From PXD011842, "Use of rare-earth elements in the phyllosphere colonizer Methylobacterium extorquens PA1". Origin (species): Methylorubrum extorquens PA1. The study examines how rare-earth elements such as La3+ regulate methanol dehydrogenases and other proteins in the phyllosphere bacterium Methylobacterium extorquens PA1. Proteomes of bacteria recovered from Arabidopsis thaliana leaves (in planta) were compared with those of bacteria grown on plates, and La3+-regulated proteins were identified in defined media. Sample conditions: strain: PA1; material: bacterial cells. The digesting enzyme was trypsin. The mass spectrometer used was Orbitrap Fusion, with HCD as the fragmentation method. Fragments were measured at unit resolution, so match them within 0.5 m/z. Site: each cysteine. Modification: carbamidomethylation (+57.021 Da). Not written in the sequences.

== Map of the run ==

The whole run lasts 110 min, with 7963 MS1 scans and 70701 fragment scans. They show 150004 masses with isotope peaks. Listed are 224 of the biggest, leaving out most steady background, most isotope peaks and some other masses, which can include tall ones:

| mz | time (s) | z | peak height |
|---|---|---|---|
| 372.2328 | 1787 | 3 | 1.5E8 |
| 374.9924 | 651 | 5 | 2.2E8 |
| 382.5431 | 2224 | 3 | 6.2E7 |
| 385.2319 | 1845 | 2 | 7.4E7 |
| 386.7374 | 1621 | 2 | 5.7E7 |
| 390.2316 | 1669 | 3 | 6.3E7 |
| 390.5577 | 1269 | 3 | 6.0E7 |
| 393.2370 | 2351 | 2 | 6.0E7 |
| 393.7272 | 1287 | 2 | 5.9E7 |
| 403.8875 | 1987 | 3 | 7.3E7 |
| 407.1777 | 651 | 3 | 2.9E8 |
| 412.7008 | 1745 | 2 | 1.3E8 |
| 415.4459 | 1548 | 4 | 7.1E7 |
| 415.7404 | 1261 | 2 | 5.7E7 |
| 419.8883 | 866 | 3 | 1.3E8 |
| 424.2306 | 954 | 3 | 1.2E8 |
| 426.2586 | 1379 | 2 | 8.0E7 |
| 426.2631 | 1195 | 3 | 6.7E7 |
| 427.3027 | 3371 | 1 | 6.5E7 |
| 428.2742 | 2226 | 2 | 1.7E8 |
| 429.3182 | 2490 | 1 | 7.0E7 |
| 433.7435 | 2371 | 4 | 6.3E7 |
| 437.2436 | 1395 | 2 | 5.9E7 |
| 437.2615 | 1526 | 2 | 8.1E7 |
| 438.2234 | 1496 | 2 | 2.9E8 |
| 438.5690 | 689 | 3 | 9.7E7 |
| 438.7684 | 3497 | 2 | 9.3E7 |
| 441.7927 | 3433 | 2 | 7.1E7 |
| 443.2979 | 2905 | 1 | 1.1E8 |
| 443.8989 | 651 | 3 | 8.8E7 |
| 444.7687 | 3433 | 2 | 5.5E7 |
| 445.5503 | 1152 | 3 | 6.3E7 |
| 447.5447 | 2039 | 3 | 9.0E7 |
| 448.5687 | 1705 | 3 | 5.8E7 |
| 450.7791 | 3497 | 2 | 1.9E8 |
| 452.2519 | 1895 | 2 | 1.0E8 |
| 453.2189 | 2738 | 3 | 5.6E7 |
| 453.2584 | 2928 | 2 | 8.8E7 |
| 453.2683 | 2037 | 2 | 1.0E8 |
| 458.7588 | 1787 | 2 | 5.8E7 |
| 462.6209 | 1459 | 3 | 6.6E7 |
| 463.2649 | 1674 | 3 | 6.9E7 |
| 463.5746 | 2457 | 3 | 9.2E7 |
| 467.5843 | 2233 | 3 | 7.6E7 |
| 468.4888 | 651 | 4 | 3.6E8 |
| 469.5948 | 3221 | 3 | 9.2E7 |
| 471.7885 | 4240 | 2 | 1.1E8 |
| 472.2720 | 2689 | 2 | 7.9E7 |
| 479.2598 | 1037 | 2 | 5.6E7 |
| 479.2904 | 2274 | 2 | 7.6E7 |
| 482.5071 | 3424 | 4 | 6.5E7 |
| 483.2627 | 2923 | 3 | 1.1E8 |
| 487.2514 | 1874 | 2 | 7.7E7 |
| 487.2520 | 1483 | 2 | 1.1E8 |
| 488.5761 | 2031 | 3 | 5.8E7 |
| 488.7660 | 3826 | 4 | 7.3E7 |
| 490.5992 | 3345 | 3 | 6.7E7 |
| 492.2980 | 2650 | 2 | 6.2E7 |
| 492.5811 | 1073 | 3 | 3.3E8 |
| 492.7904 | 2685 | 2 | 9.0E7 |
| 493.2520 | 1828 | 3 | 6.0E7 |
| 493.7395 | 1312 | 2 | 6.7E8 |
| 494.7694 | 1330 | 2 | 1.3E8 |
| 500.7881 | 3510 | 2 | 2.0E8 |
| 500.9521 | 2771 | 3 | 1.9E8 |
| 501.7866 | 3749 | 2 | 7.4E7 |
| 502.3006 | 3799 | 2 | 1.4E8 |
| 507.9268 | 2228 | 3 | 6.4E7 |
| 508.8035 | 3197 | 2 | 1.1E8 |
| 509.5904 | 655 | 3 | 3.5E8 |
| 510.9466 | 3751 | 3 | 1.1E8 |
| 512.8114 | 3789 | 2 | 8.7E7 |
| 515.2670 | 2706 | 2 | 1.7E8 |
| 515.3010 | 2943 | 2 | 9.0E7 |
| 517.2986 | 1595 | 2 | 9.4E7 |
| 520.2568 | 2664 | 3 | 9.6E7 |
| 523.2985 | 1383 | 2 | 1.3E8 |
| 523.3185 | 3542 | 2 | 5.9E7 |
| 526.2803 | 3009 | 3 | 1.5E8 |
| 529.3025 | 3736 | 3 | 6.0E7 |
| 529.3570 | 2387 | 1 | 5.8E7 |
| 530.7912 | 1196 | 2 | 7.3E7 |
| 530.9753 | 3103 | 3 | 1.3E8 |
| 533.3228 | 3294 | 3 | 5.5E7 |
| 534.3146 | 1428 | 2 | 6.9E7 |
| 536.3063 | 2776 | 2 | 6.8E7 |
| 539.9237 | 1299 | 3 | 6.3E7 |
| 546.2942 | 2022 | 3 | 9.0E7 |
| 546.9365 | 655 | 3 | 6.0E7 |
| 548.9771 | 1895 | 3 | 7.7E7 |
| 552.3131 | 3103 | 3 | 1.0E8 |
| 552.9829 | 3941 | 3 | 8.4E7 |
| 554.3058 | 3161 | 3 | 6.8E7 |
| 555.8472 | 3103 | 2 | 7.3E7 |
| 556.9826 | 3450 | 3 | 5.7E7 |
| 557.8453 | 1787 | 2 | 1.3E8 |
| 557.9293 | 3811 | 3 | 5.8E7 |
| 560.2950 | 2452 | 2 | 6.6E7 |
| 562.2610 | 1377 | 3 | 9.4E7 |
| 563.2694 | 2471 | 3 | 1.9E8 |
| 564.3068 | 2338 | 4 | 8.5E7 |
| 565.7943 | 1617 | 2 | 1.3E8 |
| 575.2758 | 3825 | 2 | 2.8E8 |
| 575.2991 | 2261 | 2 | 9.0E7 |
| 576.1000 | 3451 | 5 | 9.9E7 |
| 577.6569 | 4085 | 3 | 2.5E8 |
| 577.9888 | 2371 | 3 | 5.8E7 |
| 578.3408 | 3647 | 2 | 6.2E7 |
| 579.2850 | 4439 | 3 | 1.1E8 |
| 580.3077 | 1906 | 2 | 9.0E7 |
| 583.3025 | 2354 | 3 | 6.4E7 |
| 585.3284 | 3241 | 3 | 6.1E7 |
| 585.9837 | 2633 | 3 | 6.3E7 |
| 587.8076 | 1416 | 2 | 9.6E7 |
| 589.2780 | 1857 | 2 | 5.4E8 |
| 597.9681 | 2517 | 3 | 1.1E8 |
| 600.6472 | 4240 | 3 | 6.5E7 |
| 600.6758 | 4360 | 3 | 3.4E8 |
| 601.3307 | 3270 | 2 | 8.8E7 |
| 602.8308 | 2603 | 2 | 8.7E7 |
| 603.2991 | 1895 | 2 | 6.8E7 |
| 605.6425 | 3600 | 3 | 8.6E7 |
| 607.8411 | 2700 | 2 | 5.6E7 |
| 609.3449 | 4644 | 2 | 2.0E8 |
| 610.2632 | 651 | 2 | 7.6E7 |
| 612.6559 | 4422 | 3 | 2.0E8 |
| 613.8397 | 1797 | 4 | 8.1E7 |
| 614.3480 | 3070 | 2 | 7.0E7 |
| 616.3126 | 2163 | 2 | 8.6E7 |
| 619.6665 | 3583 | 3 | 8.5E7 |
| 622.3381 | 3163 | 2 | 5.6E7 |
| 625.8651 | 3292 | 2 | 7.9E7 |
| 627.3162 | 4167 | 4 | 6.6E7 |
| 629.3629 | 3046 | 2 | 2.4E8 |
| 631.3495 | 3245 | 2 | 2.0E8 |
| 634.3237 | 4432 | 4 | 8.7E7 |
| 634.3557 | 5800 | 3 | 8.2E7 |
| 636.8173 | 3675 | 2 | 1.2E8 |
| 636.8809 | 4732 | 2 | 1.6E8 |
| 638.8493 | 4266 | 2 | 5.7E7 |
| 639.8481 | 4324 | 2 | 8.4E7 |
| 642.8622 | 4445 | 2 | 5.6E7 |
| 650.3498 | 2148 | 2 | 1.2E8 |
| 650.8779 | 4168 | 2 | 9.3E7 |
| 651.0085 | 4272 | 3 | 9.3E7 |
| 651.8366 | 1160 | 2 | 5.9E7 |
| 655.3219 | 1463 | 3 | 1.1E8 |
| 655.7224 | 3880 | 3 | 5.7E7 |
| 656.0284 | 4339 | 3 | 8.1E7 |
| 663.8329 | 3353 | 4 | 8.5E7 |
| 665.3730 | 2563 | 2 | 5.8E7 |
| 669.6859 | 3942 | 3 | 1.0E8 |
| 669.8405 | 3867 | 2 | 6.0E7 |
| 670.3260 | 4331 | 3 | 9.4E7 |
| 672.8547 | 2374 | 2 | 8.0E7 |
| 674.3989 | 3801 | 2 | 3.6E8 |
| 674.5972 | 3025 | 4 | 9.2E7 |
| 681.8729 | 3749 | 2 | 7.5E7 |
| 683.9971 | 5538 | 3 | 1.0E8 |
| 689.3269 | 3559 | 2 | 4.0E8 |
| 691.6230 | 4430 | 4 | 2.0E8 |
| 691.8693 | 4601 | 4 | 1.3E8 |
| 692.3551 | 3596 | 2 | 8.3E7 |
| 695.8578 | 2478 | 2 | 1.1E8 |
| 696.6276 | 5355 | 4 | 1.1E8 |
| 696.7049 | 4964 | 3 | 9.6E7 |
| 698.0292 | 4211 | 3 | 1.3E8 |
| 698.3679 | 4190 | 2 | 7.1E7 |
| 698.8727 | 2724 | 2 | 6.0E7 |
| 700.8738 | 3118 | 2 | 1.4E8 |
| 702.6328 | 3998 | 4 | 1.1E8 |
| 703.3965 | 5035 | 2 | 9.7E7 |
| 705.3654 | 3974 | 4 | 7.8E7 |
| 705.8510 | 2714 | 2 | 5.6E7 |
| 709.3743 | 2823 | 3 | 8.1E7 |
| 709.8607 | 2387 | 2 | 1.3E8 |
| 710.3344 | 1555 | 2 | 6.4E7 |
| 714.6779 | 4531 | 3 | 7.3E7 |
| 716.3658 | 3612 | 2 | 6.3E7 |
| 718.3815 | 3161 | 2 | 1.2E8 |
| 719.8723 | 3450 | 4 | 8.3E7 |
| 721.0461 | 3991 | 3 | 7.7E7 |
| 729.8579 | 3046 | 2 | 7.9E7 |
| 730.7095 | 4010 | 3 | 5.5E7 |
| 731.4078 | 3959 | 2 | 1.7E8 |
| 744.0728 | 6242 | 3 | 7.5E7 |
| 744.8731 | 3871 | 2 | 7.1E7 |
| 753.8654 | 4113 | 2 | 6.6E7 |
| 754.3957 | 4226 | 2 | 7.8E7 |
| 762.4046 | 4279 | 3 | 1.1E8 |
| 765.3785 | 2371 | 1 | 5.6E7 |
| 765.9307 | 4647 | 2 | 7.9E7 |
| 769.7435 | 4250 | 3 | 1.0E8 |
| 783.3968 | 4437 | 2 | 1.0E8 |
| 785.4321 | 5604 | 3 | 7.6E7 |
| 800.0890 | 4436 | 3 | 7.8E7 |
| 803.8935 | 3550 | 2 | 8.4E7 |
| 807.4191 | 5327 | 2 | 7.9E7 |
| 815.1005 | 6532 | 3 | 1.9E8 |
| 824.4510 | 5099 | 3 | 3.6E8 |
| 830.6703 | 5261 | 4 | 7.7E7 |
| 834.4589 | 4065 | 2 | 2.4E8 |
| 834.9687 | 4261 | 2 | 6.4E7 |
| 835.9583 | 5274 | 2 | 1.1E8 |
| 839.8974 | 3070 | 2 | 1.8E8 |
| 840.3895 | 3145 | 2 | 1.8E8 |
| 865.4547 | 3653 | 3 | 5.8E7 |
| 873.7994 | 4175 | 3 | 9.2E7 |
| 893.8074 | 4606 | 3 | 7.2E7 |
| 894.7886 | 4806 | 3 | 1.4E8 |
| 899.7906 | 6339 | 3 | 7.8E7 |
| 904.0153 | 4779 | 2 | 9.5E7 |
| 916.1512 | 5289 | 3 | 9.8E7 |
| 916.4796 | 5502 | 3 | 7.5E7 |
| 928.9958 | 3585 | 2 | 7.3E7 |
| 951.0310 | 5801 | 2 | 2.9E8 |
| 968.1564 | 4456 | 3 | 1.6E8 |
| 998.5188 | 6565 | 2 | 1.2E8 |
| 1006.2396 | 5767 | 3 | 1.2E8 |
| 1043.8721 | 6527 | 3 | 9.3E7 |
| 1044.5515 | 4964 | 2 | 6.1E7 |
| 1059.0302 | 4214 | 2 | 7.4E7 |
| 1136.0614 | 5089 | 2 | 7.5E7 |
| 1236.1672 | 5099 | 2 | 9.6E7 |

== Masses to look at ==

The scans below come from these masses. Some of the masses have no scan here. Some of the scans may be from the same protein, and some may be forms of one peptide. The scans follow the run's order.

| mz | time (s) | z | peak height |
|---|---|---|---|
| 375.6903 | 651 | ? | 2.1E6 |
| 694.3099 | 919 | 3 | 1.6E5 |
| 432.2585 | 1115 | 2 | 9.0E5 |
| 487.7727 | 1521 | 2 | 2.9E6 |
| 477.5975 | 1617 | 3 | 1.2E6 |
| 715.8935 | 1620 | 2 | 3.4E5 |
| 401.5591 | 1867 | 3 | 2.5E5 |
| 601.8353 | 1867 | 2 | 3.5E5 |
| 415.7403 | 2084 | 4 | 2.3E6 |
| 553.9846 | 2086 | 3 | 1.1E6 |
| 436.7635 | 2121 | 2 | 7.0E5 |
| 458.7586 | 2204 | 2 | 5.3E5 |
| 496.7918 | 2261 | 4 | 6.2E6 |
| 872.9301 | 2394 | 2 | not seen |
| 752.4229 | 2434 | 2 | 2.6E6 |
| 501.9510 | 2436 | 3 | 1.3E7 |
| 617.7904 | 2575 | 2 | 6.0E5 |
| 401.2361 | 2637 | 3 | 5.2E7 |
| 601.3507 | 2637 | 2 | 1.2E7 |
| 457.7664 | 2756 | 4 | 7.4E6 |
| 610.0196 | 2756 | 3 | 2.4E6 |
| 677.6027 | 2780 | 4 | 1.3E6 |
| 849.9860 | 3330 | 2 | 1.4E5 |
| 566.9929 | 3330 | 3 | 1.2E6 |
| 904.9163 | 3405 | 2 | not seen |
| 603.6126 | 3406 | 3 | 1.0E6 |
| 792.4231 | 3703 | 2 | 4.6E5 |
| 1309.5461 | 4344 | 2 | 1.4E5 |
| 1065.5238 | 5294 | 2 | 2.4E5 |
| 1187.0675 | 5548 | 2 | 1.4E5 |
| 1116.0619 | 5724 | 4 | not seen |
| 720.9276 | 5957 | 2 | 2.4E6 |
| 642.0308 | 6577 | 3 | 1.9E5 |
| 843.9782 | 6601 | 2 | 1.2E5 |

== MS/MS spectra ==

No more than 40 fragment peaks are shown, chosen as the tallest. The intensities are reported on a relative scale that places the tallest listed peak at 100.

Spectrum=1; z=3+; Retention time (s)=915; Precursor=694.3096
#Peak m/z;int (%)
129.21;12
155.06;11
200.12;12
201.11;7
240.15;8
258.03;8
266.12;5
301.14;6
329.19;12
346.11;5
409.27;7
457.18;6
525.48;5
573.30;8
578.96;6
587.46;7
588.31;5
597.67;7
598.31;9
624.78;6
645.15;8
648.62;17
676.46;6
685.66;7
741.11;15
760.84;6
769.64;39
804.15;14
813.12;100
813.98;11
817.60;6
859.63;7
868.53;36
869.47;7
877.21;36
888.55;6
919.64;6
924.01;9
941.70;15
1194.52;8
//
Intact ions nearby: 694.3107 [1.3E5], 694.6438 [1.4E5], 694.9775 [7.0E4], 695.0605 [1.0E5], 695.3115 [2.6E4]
Best match: AGAEQSGGQTGMSGGERGGMGAK (90%)
Peak labels:
129.21,b2 or y1-H2O
200.12,b3
258.03,y3-NH3
329.19,b4
457.18,b5
597.67,y13++
648.62,y14++
676.46,y7
741.11,y16++
769.64,y17++
804.15,y18-H2O++
813.12,y18++
877.21,y19++
919.64,y10
941.70,y20++
1194.52,y13

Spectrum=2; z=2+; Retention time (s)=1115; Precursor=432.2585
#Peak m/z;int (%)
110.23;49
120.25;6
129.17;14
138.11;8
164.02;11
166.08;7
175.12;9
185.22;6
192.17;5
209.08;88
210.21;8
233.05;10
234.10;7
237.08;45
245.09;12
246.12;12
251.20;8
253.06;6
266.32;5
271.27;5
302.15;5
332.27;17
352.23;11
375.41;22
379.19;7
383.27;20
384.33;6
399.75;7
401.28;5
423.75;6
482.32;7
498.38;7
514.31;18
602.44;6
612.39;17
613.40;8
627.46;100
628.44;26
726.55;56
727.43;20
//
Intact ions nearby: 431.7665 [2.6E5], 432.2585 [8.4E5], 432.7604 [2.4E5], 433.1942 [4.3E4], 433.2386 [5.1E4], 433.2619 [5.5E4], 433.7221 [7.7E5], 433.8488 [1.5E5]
Best match: HVLLRPE (99%)
Peak labels:
209.08,a2
237.08,b2
245.09,y2
332.27,b3-H2O
383.27,y3-H2O
401.28,y3
514.31,y4
602.44,b5-NH3
627.46,y5
628.44,y5 M+1
726.55,y6
727.43,y6 M+1

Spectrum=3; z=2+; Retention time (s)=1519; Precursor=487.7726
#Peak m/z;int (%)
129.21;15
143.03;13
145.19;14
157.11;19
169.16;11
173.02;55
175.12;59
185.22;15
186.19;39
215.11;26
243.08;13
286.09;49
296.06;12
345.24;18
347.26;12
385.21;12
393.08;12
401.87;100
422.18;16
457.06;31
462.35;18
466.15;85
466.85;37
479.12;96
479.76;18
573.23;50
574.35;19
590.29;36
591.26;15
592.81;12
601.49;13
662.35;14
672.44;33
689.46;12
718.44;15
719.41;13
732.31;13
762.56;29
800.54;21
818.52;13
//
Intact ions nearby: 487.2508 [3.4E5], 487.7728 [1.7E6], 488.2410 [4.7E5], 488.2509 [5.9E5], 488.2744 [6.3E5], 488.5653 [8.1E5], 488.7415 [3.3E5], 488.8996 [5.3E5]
Best match: [Carbamyl]-EIVSTARR (90%)
Peak labels:
157.11,y1-H2O
173.02,b1
175.12,y1
286.09,b2
345.24,y6++
385.21,b3
401.87,y7++
479.12,precursor-H2O++
573.23,b5
574.35,b5 M+1
590.29,y5
591.26,y5 M+1
689.46,y6

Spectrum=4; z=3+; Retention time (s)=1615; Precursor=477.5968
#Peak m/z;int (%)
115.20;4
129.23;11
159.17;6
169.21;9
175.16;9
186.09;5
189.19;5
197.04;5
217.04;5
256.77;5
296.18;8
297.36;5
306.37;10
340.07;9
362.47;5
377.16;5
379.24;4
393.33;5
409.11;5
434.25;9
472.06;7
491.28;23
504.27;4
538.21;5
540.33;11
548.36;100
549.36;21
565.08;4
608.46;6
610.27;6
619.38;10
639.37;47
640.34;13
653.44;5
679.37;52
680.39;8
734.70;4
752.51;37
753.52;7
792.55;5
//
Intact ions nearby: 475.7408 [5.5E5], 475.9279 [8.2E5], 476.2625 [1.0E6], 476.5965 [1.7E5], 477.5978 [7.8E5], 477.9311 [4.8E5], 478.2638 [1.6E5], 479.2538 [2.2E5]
Best match: TGGKPVVLMGGGTTR (99%)
Peak labels:
159.17,b2
175.16,y1
189.19,y3++
340.07,y7++
377.16,y3
434.25,y4
491.28,y5
540.33,b6
548.36,y6
549.36,y6 M+1
608.46,y12++
639.37,b7
640.34,b7 M+1
679.37,y7
680.39,y7 M+1
752.51,b8
753.52,b8 M+1
792.55,y8

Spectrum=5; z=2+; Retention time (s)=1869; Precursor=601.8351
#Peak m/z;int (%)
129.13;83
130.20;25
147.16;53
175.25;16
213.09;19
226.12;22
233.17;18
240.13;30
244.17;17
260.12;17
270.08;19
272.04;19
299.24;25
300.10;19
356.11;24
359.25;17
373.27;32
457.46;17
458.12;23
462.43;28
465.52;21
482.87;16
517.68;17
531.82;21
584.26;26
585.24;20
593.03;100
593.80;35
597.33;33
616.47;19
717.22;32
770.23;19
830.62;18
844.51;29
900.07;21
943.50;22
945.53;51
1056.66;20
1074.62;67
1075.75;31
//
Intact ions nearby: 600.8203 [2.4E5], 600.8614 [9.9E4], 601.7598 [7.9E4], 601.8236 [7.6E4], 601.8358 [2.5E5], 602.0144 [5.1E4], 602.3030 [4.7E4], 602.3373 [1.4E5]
Best match: KEDLTAEGVIK (99%)
Peak labels:
129.13,y1-H2O
147.16,y1
240.13,b2-H2O
260.12,y2
356.11,b3-NH3
359.25,y3 or y7++
373.27,b3
593.03,precursor-H2O++
616.47,y6
830.62,y8
844.51,b8
943.50,b9
945.53,y9
1056.66,b10
1074.62,y10
1075.75,y10 M+1

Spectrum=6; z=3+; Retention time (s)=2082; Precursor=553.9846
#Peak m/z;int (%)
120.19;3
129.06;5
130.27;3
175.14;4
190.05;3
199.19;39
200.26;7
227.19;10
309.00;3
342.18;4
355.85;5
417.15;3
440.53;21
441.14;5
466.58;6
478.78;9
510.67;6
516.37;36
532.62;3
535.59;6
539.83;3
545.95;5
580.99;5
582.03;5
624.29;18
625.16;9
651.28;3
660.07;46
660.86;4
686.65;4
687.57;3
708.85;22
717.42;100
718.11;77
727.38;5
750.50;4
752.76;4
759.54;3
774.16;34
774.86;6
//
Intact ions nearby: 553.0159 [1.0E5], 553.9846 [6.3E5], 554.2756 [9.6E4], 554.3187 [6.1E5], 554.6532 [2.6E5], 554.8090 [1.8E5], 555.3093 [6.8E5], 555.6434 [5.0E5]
Best match: ILDASTKEIVSTARR (99%)
Peak labels:
175.14,y1
199.19,a2
227.19,b2
342.18,b3
440.53,y12+++
478.78,y13+++
516.37,y14+++
580.99,y10++
624.29,y11++
660.07,y12++
708.85,y13-NH3++ or y13-H2O++
717.42,y13++
774.16,y14++

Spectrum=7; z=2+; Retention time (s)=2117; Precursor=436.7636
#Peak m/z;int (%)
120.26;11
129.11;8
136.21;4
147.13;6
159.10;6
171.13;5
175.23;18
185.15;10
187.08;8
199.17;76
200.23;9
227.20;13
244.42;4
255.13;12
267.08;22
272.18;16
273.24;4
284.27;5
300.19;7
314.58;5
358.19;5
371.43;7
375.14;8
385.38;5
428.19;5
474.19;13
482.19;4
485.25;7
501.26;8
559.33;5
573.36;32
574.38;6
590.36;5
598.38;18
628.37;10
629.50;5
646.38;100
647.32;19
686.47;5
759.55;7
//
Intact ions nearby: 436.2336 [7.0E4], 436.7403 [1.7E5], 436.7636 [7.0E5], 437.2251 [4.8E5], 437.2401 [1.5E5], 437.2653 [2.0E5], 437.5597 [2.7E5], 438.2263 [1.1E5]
Best match: no reliable match

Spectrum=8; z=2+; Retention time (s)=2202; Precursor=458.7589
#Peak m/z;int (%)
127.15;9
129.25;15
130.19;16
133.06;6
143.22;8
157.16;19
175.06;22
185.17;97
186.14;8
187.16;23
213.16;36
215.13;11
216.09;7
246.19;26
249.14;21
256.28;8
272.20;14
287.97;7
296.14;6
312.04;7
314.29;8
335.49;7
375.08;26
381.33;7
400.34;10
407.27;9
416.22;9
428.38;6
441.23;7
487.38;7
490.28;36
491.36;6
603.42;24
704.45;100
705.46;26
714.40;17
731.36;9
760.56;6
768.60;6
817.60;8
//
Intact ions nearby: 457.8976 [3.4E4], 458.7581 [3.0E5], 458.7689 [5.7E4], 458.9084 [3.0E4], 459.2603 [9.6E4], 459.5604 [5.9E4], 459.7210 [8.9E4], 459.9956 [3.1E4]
Best match: VLTLDEAR (99%)
Peak labels:
157.16,y1-H2O
175.06,y1
185.17,a2
213.16,b2
246.19,y2
296.14,b3-H2O
314.29,b3
400.34,y7-H2O++
490.28,y4
491.36,y4 M+1
603.42,y5
704.45,y6
705.46,y6 M+1
817.60,y7

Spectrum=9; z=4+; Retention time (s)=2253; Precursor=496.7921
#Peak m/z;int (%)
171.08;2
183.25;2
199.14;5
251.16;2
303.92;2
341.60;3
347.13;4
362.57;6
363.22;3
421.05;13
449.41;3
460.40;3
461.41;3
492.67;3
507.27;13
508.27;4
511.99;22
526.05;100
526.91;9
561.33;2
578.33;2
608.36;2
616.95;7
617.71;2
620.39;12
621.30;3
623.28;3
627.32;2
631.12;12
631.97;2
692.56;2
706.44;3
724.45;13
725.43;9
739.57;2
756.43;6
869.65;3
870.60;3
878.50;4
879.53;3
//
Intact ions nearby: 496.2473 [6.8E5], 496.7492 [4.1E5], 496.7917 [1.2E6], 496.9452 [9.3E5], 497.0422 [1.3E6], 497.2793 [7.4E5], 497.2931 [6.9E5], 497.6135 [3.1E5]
Best match: RTGAQIRGPIPLPTHIEK (60%)
Peak labels:
421.05,b8++ or b12+++
526.05,b10++
631.12,b12++
706.44,y6-H2O
724.45,y6

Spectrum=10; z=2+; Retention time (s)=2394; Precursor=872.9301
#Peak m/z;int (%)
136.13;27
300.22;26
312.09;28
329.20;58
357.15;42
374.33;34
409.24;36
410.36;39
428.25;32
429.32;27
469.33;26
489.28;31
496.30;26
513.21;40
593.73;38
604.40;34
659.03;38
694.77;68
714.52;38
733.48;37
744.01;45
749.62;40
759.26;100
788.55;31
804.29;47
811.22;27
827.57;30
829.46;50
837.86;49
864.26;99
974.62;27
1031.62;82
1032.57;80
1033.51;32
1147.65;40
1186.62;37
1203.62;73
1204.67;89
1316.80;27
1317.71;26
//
Best match: GAVEALGDGGLAEDDRAK selected as M+1 (90%)
Peak labels:
329.20,a4
357.15,b4
374.33,y3
410.36,b5-H2O
428.25,b5
489.28,y4
604.40,y5
659.03,y13++
733.48,y6
759.26,y15++
827.57,b10
974.62,y9
1031.62,y10
1203.62,y12
1316.80,y13
1317.71,y13 M+1

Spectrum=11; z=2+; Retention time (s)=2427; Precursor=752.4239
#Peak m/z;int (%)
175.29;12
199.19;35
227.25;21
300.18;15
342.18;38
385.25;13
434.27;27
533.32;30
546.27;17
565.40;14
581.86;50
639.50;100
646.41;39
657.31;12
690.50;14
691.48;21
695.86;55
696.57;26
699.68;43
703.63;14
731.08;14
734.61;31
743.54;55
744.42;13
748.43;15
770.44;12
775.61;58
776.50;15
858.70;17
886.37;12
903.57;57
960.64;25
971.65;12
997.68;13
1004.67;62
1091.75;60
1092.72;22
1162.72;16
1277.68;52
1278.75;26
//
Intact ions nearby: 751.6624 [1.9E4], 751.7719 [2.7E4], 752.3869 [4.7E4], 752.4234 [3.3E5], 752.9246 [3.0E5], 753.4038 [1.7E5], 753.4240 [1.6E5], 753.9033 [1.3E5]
Against scan 6, the neutral mass is about 156.10 Da lighter. The peaks in common include that scan's b2, b3 and y1. Moved by the same mass, divided by the ion's charge: that scan's y11++ to 546.27 (y10++ here), y12++ to 581.86 (y11++ here), y13++ to 639.50 (y12++ here), y14++ to 695.86 (y13++ here).
Best match: ILDASTKEIVSTAR (99%)
Peak labels:
175.29,y1
199.19,a2
227.25,b2
342.18,b3
385.25,a4
434.27,y4
533.32,y5
546.27,y10++
581.86,y11++
639.50,y12++
646.41,y6
695.86,y13++
743.54,precursor-H2O++
775.61,y7
776.50,y7 M+1
903.57,y8
971.65,b9
1004.67,y9
1091.75,y10
1092.72,y10 M+1
1162.72,y11
1277.68,y12
1278.75,y12 M+1

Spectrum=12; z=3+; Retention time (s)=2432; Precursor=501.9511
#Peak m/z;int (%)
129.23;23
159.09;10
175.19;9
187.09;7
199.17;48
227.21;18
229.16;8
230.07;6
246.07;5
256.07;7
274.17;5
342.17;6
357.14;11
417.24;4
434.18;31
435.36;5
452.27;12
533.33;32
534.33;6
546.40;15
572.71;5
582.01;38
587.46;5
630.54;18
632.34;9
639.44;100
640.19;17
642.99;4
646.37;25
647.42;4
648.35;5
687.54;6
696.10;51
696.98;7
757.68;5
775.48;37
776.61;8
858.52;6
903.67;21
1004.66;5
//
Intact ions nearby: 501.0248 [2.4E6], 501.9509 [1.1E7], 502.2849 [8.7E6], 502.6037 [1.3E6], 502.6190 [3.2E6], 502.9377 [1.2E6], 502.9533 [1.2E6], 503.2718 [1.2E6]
Same neutral mass as scan 11, in a different charge state and at about the same time. Recurring here: scan 11's y6, y7, y8, y9, y10++, y11++, y12++ and y13++.
Best match: ILDASTKEIVSTAR (99%)
Peak labels:
175.19,y1
199.17,a2
227.21,b2
229.16,y2-NH3
246.07,y2
342.17,b3
417.24,y4-NH3
434.18,y4
435.36,y4 M+1
452.27,y8++
533.33,y5
534.33,y5 M+1
546.40,y10++
582.01,y11++
639.44,y12++
646.37,y6
647.42,y6 M+1
696.10,y13++
775.48,y7
776.61,y7 M+1
858.52,b8
903.67,y8
1004.66,y9

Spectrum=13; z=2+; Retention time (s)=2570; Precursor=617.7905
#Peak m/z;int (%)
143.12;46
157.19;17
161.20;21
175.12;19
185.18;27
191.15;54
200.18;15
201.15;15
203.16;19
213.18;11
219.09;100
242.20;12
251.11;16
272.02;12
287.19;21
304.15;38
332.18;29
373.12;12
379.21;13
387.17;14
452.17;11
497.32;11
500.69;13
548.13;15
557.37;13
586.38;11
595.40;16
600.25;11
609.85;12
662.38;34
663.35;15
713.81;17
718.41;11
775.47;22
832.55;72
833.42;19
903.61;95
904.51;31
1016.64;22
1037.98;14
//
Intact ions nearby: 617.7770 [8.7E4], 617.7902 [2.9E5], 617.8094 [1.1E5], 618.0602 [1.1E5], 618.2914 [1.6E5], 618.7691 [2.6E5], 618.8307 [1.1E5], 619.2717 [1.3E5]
Best match: SMIAGLNEDER (99%)
Peak labels:
157.19,y1-H2O
175.12,y1
191.15,a2
219.09,b2
287.19,y2-NH3
304.15,y2 or a3
332.18,b3
452.17,y8++
548.13,y4
662.38,y5
663.35,y5 M+1
775.47,y6
832.55,y7
833.42,y7 M+1
903.61,y8
904.51,y8 M+1
1016.64,y9

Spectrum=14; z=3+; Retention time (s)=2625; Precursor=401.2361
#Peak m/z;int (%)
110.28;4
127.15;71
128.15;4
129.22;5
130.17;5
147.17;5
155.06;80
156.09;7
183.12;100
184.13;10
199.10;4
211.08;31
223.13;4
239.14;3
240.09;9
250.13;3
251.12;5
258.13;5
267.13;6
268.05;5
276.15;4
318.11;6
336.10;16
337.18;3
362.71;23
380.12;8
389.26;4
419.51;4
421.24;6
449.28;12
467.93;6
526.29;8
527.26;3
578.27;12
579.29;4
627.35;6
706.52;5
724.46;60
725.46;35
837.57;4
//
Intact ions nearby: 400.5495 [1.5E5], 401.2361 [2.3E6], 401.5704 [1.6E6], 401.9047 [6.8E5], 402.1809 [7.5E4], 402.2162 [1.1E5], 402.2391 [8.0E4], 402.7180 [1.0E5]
Best match: GPIPLPTHIEK (99%)
Peak labels:
127.15,a2
147.17,y1
155.06,b2
183.12,b4++
240.09,a3 or b5++
250.13,b3-H2O
258.13,y2-H2O
276.15,y2
362.71,y6++
389.26,y3
467.93,y8++
526.29,y4
527.26,y4 M+1
627.35,y5
724.46,y6
725.46,y6 M+1
837.57,y7

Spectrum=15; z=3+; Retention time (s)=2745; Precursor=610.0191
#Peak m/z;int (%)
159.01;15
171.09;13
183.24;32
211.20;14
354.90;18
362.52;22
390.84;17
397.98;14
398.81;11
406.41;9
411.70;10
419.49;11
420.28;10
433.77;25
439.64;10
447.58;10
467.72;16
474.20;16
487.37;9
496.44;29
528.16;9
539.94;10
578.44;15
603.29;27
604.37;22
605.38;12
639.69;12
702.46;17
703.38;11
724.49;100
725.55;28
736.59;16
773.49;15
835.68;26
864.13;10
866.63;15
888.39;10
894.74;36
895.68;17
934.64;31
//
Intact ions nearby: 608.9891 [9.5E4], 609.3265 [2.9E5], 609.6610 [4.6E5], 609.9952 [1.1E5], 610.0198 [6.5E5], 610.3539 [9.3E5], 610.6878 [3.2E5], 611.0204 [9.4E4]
Relative to scan 14, the neutral mass is about 626.35 Da heavier. Recurring here: scan 14's y6 and y8++. Moved by the same mass, divided by the ion's charge: scan 14's b4++ to 496.44 (b10++ here).
Best match: TGAQIRGPIPLPTHIEK (90%)
Peak labels:
159.01,b2
419.49,y7++
467.72,y8++
487.37,b10-H2O++
496.44,b10++
724.49,y6
725.55,y6 M+1
835.68,y15++
864.13,y16++
894.74,b9
895.68,b9 M+1
934.64,y8

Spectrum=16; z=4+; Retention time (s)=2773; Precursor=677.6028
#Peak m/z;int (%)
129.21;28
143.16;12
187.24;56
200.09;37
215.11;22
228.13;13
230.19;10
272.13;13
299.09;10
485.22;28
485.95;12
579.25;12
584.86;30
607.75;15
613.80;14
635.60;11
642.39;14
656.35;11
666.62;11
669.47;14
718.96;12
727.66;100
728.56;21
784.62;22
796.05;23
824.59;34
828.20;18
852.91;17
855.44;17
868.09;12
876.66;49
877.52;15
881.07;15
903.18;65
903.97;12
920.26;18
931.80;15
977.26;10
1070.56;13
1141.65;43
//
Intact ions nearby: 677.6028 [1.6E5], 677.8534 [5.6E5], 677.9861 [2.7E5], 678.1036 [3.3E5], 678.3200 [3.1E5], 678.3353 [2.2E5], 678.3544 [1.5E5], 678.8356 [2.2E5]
Best match: not identified

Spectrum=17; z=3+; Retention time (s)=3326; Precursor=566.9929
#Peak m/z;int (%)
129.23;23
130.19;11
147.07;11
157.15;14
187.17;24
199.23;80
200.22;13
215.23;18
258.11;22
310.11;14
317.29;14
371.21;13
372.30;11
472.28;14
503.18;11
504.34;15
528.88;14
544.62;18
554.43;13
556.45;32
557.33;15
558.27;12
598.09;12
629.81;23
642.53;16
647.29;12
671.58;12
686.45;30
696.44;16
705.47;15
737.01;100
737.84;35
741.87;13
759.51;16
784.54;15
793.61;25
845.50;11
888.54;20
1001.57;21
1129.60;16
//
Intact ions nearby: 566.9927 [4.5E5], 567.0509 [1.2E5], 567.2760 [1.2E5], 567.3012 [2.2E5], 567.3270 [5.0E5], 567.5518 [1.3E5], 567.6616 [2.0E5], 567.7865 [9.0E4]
Best match: ILTLEQIEANKEGIK (99%)
Peak labels:
147.07,y1
199.23,a2
317.29,y3
554.43,b10-H2O++
556.45,y10-H2O++ or y5-H2O
629.81,y11++
686.45,y12++
737.01,y13++
759.51,y7
784.54,y14-H2O++
793.61,y14++
888.54,y8
1001.57,y9
1129.60,y10

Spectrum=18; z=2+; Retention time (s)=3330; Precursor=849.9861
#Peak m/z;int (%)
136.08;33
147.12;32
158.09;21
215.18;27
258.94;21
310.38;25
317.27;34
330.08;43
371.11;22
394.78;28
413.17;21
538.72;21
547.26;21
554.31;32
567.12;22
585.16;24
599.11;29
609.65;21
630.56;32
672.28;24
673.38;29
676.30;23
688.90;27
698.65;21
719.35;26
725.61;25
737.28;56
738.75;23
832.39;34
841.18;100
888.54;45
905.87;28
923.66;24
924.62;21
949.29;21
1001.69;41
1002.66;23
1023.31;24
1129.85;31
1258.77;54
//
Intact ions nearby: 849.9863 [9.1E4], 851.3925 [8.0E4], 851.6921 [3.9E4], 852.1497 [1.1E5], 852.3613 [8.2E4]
Same neutral mass as scan 17, in a different charge state and at about the same time. Recurring here: scan 17's y1, y3, y8, y9, y10 and y13++.
Best match: ILTLEQIEANKEGIK (99%)
Peak labels:
147.12,y1
310.38,b3-H2O
317.27,y3
698.65,b6
737.28,y13++
841.18,precursor-H2O++
888.54,y8
923.66,b8-NH3
1001.69,y9
1002.66,y9 M+1
1129.85,y10
1258.77,y11

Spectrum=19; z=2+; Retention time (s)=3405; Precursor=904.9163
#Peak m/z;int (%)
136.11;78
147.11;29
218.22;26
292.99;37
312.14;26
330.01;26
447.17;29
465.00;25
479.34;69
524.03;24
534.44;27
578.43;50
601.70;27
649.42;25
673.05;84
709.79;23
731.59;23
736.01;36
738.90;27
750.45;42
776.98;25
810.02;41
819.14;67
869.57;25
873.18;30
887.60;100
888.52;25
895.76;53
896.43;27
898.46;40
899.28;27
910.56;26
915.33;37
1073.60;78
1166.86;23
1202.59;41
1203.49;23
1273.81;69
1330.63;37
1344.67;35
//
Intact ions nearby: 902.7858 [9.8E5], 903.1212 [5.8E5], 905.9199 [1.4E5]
Best match: GDYEAAEWHTAVNFAK (99%)
Peak labels:
136.11,Imm-Y
147.11,y1
218.22,y2
447.17,b4-H2O
479.34,y4
578.43,y5
601.70,y10++
649.42,y6
673.05,y12++
750.45,y7
819.14,y14++
869.57,y8-H2O
887.60,y8
888.52,y8 M+1
895.76,precursor-H2O++
1073.60,y9
1202.59,y10
1203.49,y10 M+1
1273.81,y11
1330.63,b12
1344.67,y12

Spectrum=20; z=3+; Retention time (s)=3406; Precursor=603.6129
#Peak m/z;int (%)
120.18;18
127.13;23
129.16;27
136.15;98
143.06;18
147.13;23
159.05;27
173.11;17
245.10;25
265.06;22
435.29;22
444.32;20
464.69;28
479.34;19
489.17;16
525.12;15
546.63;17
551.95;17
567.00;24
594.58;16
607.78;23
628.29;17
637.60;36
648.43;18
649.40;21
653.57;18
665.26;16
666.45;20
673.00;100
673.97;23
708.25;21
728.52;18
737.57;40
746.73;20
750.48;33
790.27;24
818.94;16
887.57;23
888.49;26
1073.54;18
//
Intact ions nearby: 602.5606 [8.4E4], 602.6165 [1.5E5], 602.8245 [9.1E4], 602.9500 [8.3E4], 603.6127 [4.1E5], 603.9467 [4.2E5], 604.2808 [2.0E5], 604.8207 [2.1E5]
Same neutral mass as scan 19, at another charge and at about the same time. Shared peaks include that scan's y1, y4, y6, y7, y8, y9, y12++ and y14++.
Best match: GDYEAAEWHTAVNFAK (99%)
Peak labels:
120.18,Imm-F
129.16,y1-H2O
136.15,Imm-Y
147.13,y1
159.05,Imm-W
173.11,b2
435.29,y8-H2O++
444.32,y8++
479.34,y4
546.63,y14+++
637.60,y11++
649.40,y6
673.00,y12++
728.52,y13-H2O++
737.57,y13++
750.48,y7
818.94,y14++
887.57,y8
1073.54,y9

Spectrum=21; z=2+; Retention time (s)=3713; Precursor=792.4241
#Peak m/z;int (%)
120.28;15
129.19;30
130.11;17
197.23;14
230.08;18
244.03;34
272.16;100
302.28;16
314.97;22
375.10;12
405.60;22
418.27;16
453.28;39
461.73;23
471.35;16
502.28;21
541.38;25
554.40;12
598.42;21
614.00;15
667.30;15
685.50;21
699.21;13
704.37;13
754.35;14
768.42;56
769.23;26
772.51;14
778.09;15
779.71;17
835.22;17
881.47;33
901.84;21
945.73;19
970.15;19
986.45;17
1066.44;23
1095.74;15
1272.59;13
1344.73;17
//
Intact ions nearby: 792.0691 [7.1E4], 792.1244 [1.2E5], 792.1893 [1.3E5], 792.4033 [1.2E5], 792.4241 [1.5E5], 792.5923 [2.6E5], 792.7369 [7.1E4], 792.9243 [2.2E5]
Best match: SASGSVTIIGLGPGDPR (90%)
Peak labels:
272.16,y2
471.35,b6-H2O
541.38,y5
598.42,y6
685.50,b8-H2O
768.42,y8
769.23,y8 M+1
881.47,y9
986.45,b11
1095.74,y11

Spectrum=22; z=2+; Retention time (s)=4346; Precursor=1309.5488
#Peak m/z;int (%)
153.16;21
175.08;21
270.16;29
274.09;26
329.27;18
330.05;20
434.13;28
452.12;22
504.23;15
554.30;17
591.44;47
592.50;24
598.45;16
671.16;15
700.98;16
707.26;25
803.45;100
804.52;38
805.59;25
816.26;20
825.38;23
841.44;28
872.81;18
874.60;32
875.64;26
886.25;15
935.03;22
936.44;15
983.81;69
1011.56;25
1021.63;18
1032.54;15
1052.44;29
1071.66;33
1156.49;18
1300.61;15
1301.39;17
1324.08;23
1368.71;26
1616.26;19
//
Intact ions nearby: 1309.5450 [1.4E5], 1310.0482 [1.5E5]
Best match: QYCTGDYLSYCGEFAPDSTEVR (90%)
Peak labels:
175.08,y1
274.09,y2 or b2-H2O
434.13,b3-H2O
452.12,b3
504.23,y4
591.44,y5
592.50,y5 M+1
707.26,b6-H2O
803.45,y7
804.52,y7 M+1
874.60,y8
1021.63,y9
1071.66,b9-NH3
1300.61,precursor-H2O++
1301.39,precursor-NH3++

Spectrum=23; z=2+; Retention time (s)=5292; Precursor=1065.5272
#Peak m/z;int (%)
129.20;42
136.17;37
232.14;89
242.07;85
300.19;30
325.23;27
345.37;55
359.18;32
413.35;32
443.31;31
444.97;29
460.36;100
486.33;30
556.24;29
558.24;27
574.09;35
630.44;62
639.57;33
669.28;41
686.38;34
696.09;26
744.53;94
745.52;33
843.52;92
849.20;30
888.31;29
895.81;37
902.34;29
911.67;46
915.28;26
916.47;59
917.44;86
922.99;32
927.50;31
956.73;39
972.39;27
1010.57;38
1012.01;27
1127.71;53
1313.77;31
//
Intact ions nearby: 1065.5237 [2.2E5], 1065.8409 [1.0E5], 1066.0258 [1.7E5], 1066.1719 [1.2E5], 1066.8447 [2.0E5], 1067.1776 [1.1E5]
Best match: LQMGGSDQWGNIVNGIDLGR (99%)
Peak labels:
232.14,y2
242.07,b2
345.37,y3 or a3
413.35,b4-NH3
460.36,y4
556.24,b6-H2O
630.44,y6
744.53,y7
745.52,y7 M+1
843.52,y8
956.73,y9
1127.71,y11
1313.77,y12

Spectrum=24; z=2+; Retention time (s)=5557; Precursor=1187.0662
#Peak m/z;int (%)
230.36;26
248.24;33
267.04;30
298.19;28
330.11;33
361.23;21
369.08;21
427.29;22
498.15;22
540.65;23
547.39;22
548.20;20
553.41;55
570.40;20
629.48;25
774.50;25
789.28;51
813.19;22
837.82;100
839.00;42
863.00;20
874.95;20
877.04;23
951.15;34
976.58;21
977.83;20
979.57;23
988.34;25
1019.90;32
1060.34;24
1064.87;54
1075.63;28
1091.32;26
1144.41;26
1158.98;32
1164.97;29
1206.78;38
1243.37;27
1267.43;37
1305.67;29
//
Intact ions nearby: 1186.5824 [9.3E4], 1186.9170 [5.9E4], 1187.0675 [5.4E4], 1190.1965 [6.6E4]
Best match: FLSFGESGNGAVMVDNAEWLTK selected as M+1 (90%)
Peak labels:
230.36,y2-H2O
248.24,y2
330.11,b3-H2O
361.23,y3
547.39,y4
774.50,y14++
976.58,y8
979.57,b10-NH3
1075.63,y9
1206.78,y10
1305.67,y11

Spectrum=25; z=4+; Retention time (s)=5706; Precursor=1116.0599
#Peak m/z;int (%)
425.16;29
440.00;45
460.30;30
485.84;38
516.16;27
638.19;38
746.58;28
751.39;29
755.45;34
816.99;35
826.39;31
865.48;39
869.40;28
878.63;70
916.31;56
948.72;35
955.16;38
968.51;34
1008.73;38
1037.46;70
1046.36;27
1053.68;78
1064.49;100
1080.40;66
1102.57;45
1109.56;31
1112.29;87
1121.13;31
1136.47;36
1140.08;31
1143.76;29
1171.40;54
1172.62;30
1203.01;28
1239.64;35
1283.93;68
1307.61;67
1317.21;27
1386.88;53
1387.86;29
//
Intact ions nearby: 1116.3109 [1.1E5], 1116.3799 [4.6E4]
Best match: unknown

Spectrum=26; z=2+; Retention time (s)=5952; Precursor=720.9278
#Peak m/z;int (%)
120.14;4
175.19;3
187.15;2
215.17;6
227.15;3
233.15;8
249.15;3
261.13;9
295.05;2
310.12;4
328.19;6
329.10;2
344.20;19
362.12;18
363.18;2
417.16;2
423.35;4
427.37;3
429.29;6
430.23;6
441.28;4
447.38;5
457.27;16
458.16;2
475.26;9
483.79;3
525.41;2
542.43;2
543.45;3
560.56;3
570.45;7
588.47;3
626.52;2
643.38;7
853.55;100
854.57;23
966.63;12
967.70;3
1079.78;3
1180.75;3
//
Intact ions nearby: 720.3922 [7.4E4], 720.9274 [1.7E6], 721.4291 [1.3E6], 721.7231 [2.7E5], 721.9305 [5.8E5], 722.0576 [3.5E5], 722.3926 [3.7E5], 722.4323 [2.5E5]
Best match: LFTLLPLPEIER (99%)
Peak labels:
120.14,Imm-F
175.19,y1
233.15,a2
261.13,b2
344.20,b3-H2O
362.12,b3
363.18,b3 M+1
417.16,y3
427.37,y7++
447.38,a4
457.27,b4-H2O
458.16,b4-H2O M+1
475.26,b4
483.79,y8++
560.56,a5
570.45,b5-H2O
588.47,b5
626.52,y5-NH3
643.38,y5
853.55,y7
854.57,y7 M+1
966.63,y8
967.70,y8 M+1
1079.78,y9
1180.75,y10

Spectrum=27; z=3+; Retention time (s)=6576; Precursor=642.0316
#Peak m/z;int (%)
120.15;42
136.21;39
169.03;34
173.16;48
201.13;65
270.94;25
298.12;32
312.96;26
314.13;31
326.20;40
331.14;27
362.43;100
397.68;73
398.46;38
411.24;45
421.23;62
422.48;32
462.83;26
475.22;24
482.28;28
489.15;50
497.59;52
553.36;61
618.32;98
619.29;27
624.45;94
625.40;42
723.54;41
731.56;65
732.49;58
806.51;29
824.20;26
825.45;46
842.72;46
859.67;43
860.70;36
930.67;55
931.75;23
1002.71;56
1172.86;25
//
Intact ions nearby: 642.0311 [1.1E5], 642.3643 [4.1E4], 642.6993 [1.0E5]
Best match: VTPAEIAAAVAAQIEASALK (90%)
Peak labels:
173.16,a2
201.13,b2
298.12,b3
331.14,y3
489.15,y5 or b11-H2O++
618.32,y6
619.29,y6 M+1
731.56,y7
806.51,b9-H2O
824.20,b18-H2O++
859.67,y8
930.67,y9
931.75,y9 M+1

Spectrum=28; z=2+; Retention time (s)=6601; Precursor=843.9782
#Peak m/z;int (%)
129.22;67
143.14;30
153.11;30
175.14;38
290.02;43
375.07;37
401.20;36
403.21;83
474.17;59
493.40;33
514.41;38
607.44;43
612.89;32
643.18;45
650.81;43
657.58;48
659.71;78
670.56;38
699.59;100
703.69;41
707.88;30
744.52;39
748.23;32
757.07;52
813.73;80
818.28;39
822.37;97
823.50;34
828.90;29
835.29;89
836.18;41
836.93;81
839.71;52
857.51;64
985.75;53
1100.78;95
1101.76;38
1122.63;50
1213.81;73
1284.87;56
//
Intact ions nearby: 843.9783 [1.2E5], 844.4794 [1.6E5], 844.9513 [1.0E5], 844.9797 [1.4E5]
Best match: [Carbamyl]-MDIALDKITEIILR (90%)
Peak labels:
175.14,y1 or b1
290.02,b2
375.07,a3
401.20,y3
403.21,b3
474.17,b4
493.40,y8++
514.41,y4
607.44,y10++
643.18,y11++ or y5
699.59,y12++
744.52,y6
757.07,y13++ or b13++
835.29,precursor-H2O++
857.51,y7
985.75,y8
1100.78,y9
1101.76,y9 M+1
1213.81,y10
1284.87,y11

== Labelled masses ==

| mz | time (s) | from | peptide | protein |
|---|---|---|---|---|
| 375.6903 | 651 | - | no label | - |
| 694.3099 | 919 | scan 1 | AGAEQSGGQTGMSGGERGGMGAK | Tetratricopeptide TPR_4 (B7L121) |
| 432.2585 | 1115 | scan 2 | HVLLRPE | tyrS |
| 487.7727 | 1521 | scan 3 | [Carbamyl]-EIVSTARR | rpsJ |
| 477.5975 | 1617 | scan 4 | TGGKPVVLMGGGTTR | tyrS |
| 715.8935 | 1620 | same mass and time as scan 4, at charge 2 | TGGKPVVLMGGGTTR | tyrS |
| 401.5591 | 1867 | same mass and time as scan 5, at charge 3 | KEDLTAEGVIK | a variant or close relative of tyrS |
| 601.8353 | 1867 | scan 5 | KEDLTAEGVIK | a variant or close relative of tyrS |
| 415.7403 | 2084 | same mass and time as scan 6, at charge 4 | ILDASTKEIVSTARR | rpsJ |
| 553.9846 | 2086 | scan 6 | ILDASTKEIVSTARR | rpsJ |
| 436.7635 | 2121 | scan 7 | no label | - |
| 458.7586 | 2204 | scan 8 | VLTLDEAR | cobJ |
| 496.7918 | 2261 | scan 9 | RTGAQIRGPIPLPTHIEK (uncertain) | rpsJ, if the peptide is right |
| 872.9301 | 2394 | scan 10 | GAVEALGDGGLAEDDRAK selected as M+1 | AsmA-like C-terminal domain-containing protein (A0AAX3WAH9) |
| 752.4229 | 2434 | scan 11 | ILDASTKEIVSTAR | rpsJ |
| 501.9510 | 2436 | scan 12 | ILDASTKEIVSTAR | rpsJ |
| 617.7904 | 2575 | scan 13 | SMIAGLNEDER | DUF3775 domain-containing protein (A0A1S1P395) |
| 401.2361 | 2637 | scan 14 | GPIPLPTHIEK | rpsJ |
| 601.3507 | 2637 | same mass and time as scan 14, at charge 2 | GPIPLPTHIEK | rpsJ |
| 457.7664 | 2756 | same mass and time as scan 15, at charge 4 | TGAQIRGPIPLPTHIEK | rpsJ |
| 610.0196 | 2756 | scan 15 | TGAQIRGPIPLPTHIEK | rpsJ |
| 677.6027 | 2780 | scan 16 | no label | - |
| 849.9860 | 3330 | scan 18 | ILTLEQIEANKEGIK | tyrS |
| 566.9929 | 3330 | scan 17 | ILTLEQIEANKEGIK | tyrS |
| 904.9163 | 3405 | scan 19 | GDYEAAEWHTAVNFAK | DUF3775 domain-containing protein (A0A1S1P395) |
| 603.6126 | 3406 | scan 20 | GDYEAAEWHTAVNFAK | DUF3775 domain-containing protein (A0A1S1P395) |
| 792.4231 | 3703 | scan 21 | SASGSVTIIGLGPGDPR | cobJ |
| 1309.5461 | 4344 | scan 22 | QYCTGDYLSYCGEFAPDSTEVR | 3',5'-cyclic-nucleotide phosphodiesterase (A0A1S1P2Y7) |
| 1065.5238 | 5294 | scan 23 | LQMGGSDQWGNIVNGIDLGR | tyrS |
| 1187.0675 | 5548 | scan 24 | FLSFGESGNGAVMVDNAEWLTK selected as M+1 | tyrS |
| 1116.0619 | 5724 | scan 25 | no label | - |
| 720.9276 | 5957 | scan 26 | LFTLLPLPEIER | tyrS |
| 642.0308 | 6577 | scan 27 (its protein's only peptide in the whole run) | VTPAEIAAAVAAQIEASALK | DUF1217 domain-containing protein (A0AAX3WL18) (rests on one peptide) |
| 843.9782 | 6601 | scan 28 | [Carbamyl]-MDIALDKITEIILR | DUF3775 domain-containing protein (A0A1S1P395) |

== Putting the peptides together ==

- Scans 2, 4, 5, 17, 18, 23, 24 and 26: 7 peptides of Tyrosine--tRNA ligase (tyrS, A0AAX3W9T0, Methylorubrum extorquens) or of its close relatives.
- Scans 3, 6, 11, 12, 14 and 15: 5 peptides of Small ribosomal subunit protein uS10 (rpsJ, A9W4Q0, Methylorubrum extorquens). These scans cover residues 17-48 of its 102 residues. Scan 9 may belong here too.
- Scans 8 and 21: 2 peptides of Precorrin-3B C(17)-methyltransferase (cobJ, A0AAX3WNA9, Methylorubrum extorquens). These scans cover residues 2-18 and 209-216 of its 253 residues.
- Scans 13, 19, 20 and 28: 3 peptides of DUF3775 domain-containing protein (BK022_18110, A0A1S1P395, Methylorubrum extorquens). These scans cover residues 1-14, 56-66 and 78-93 of its 132 residues.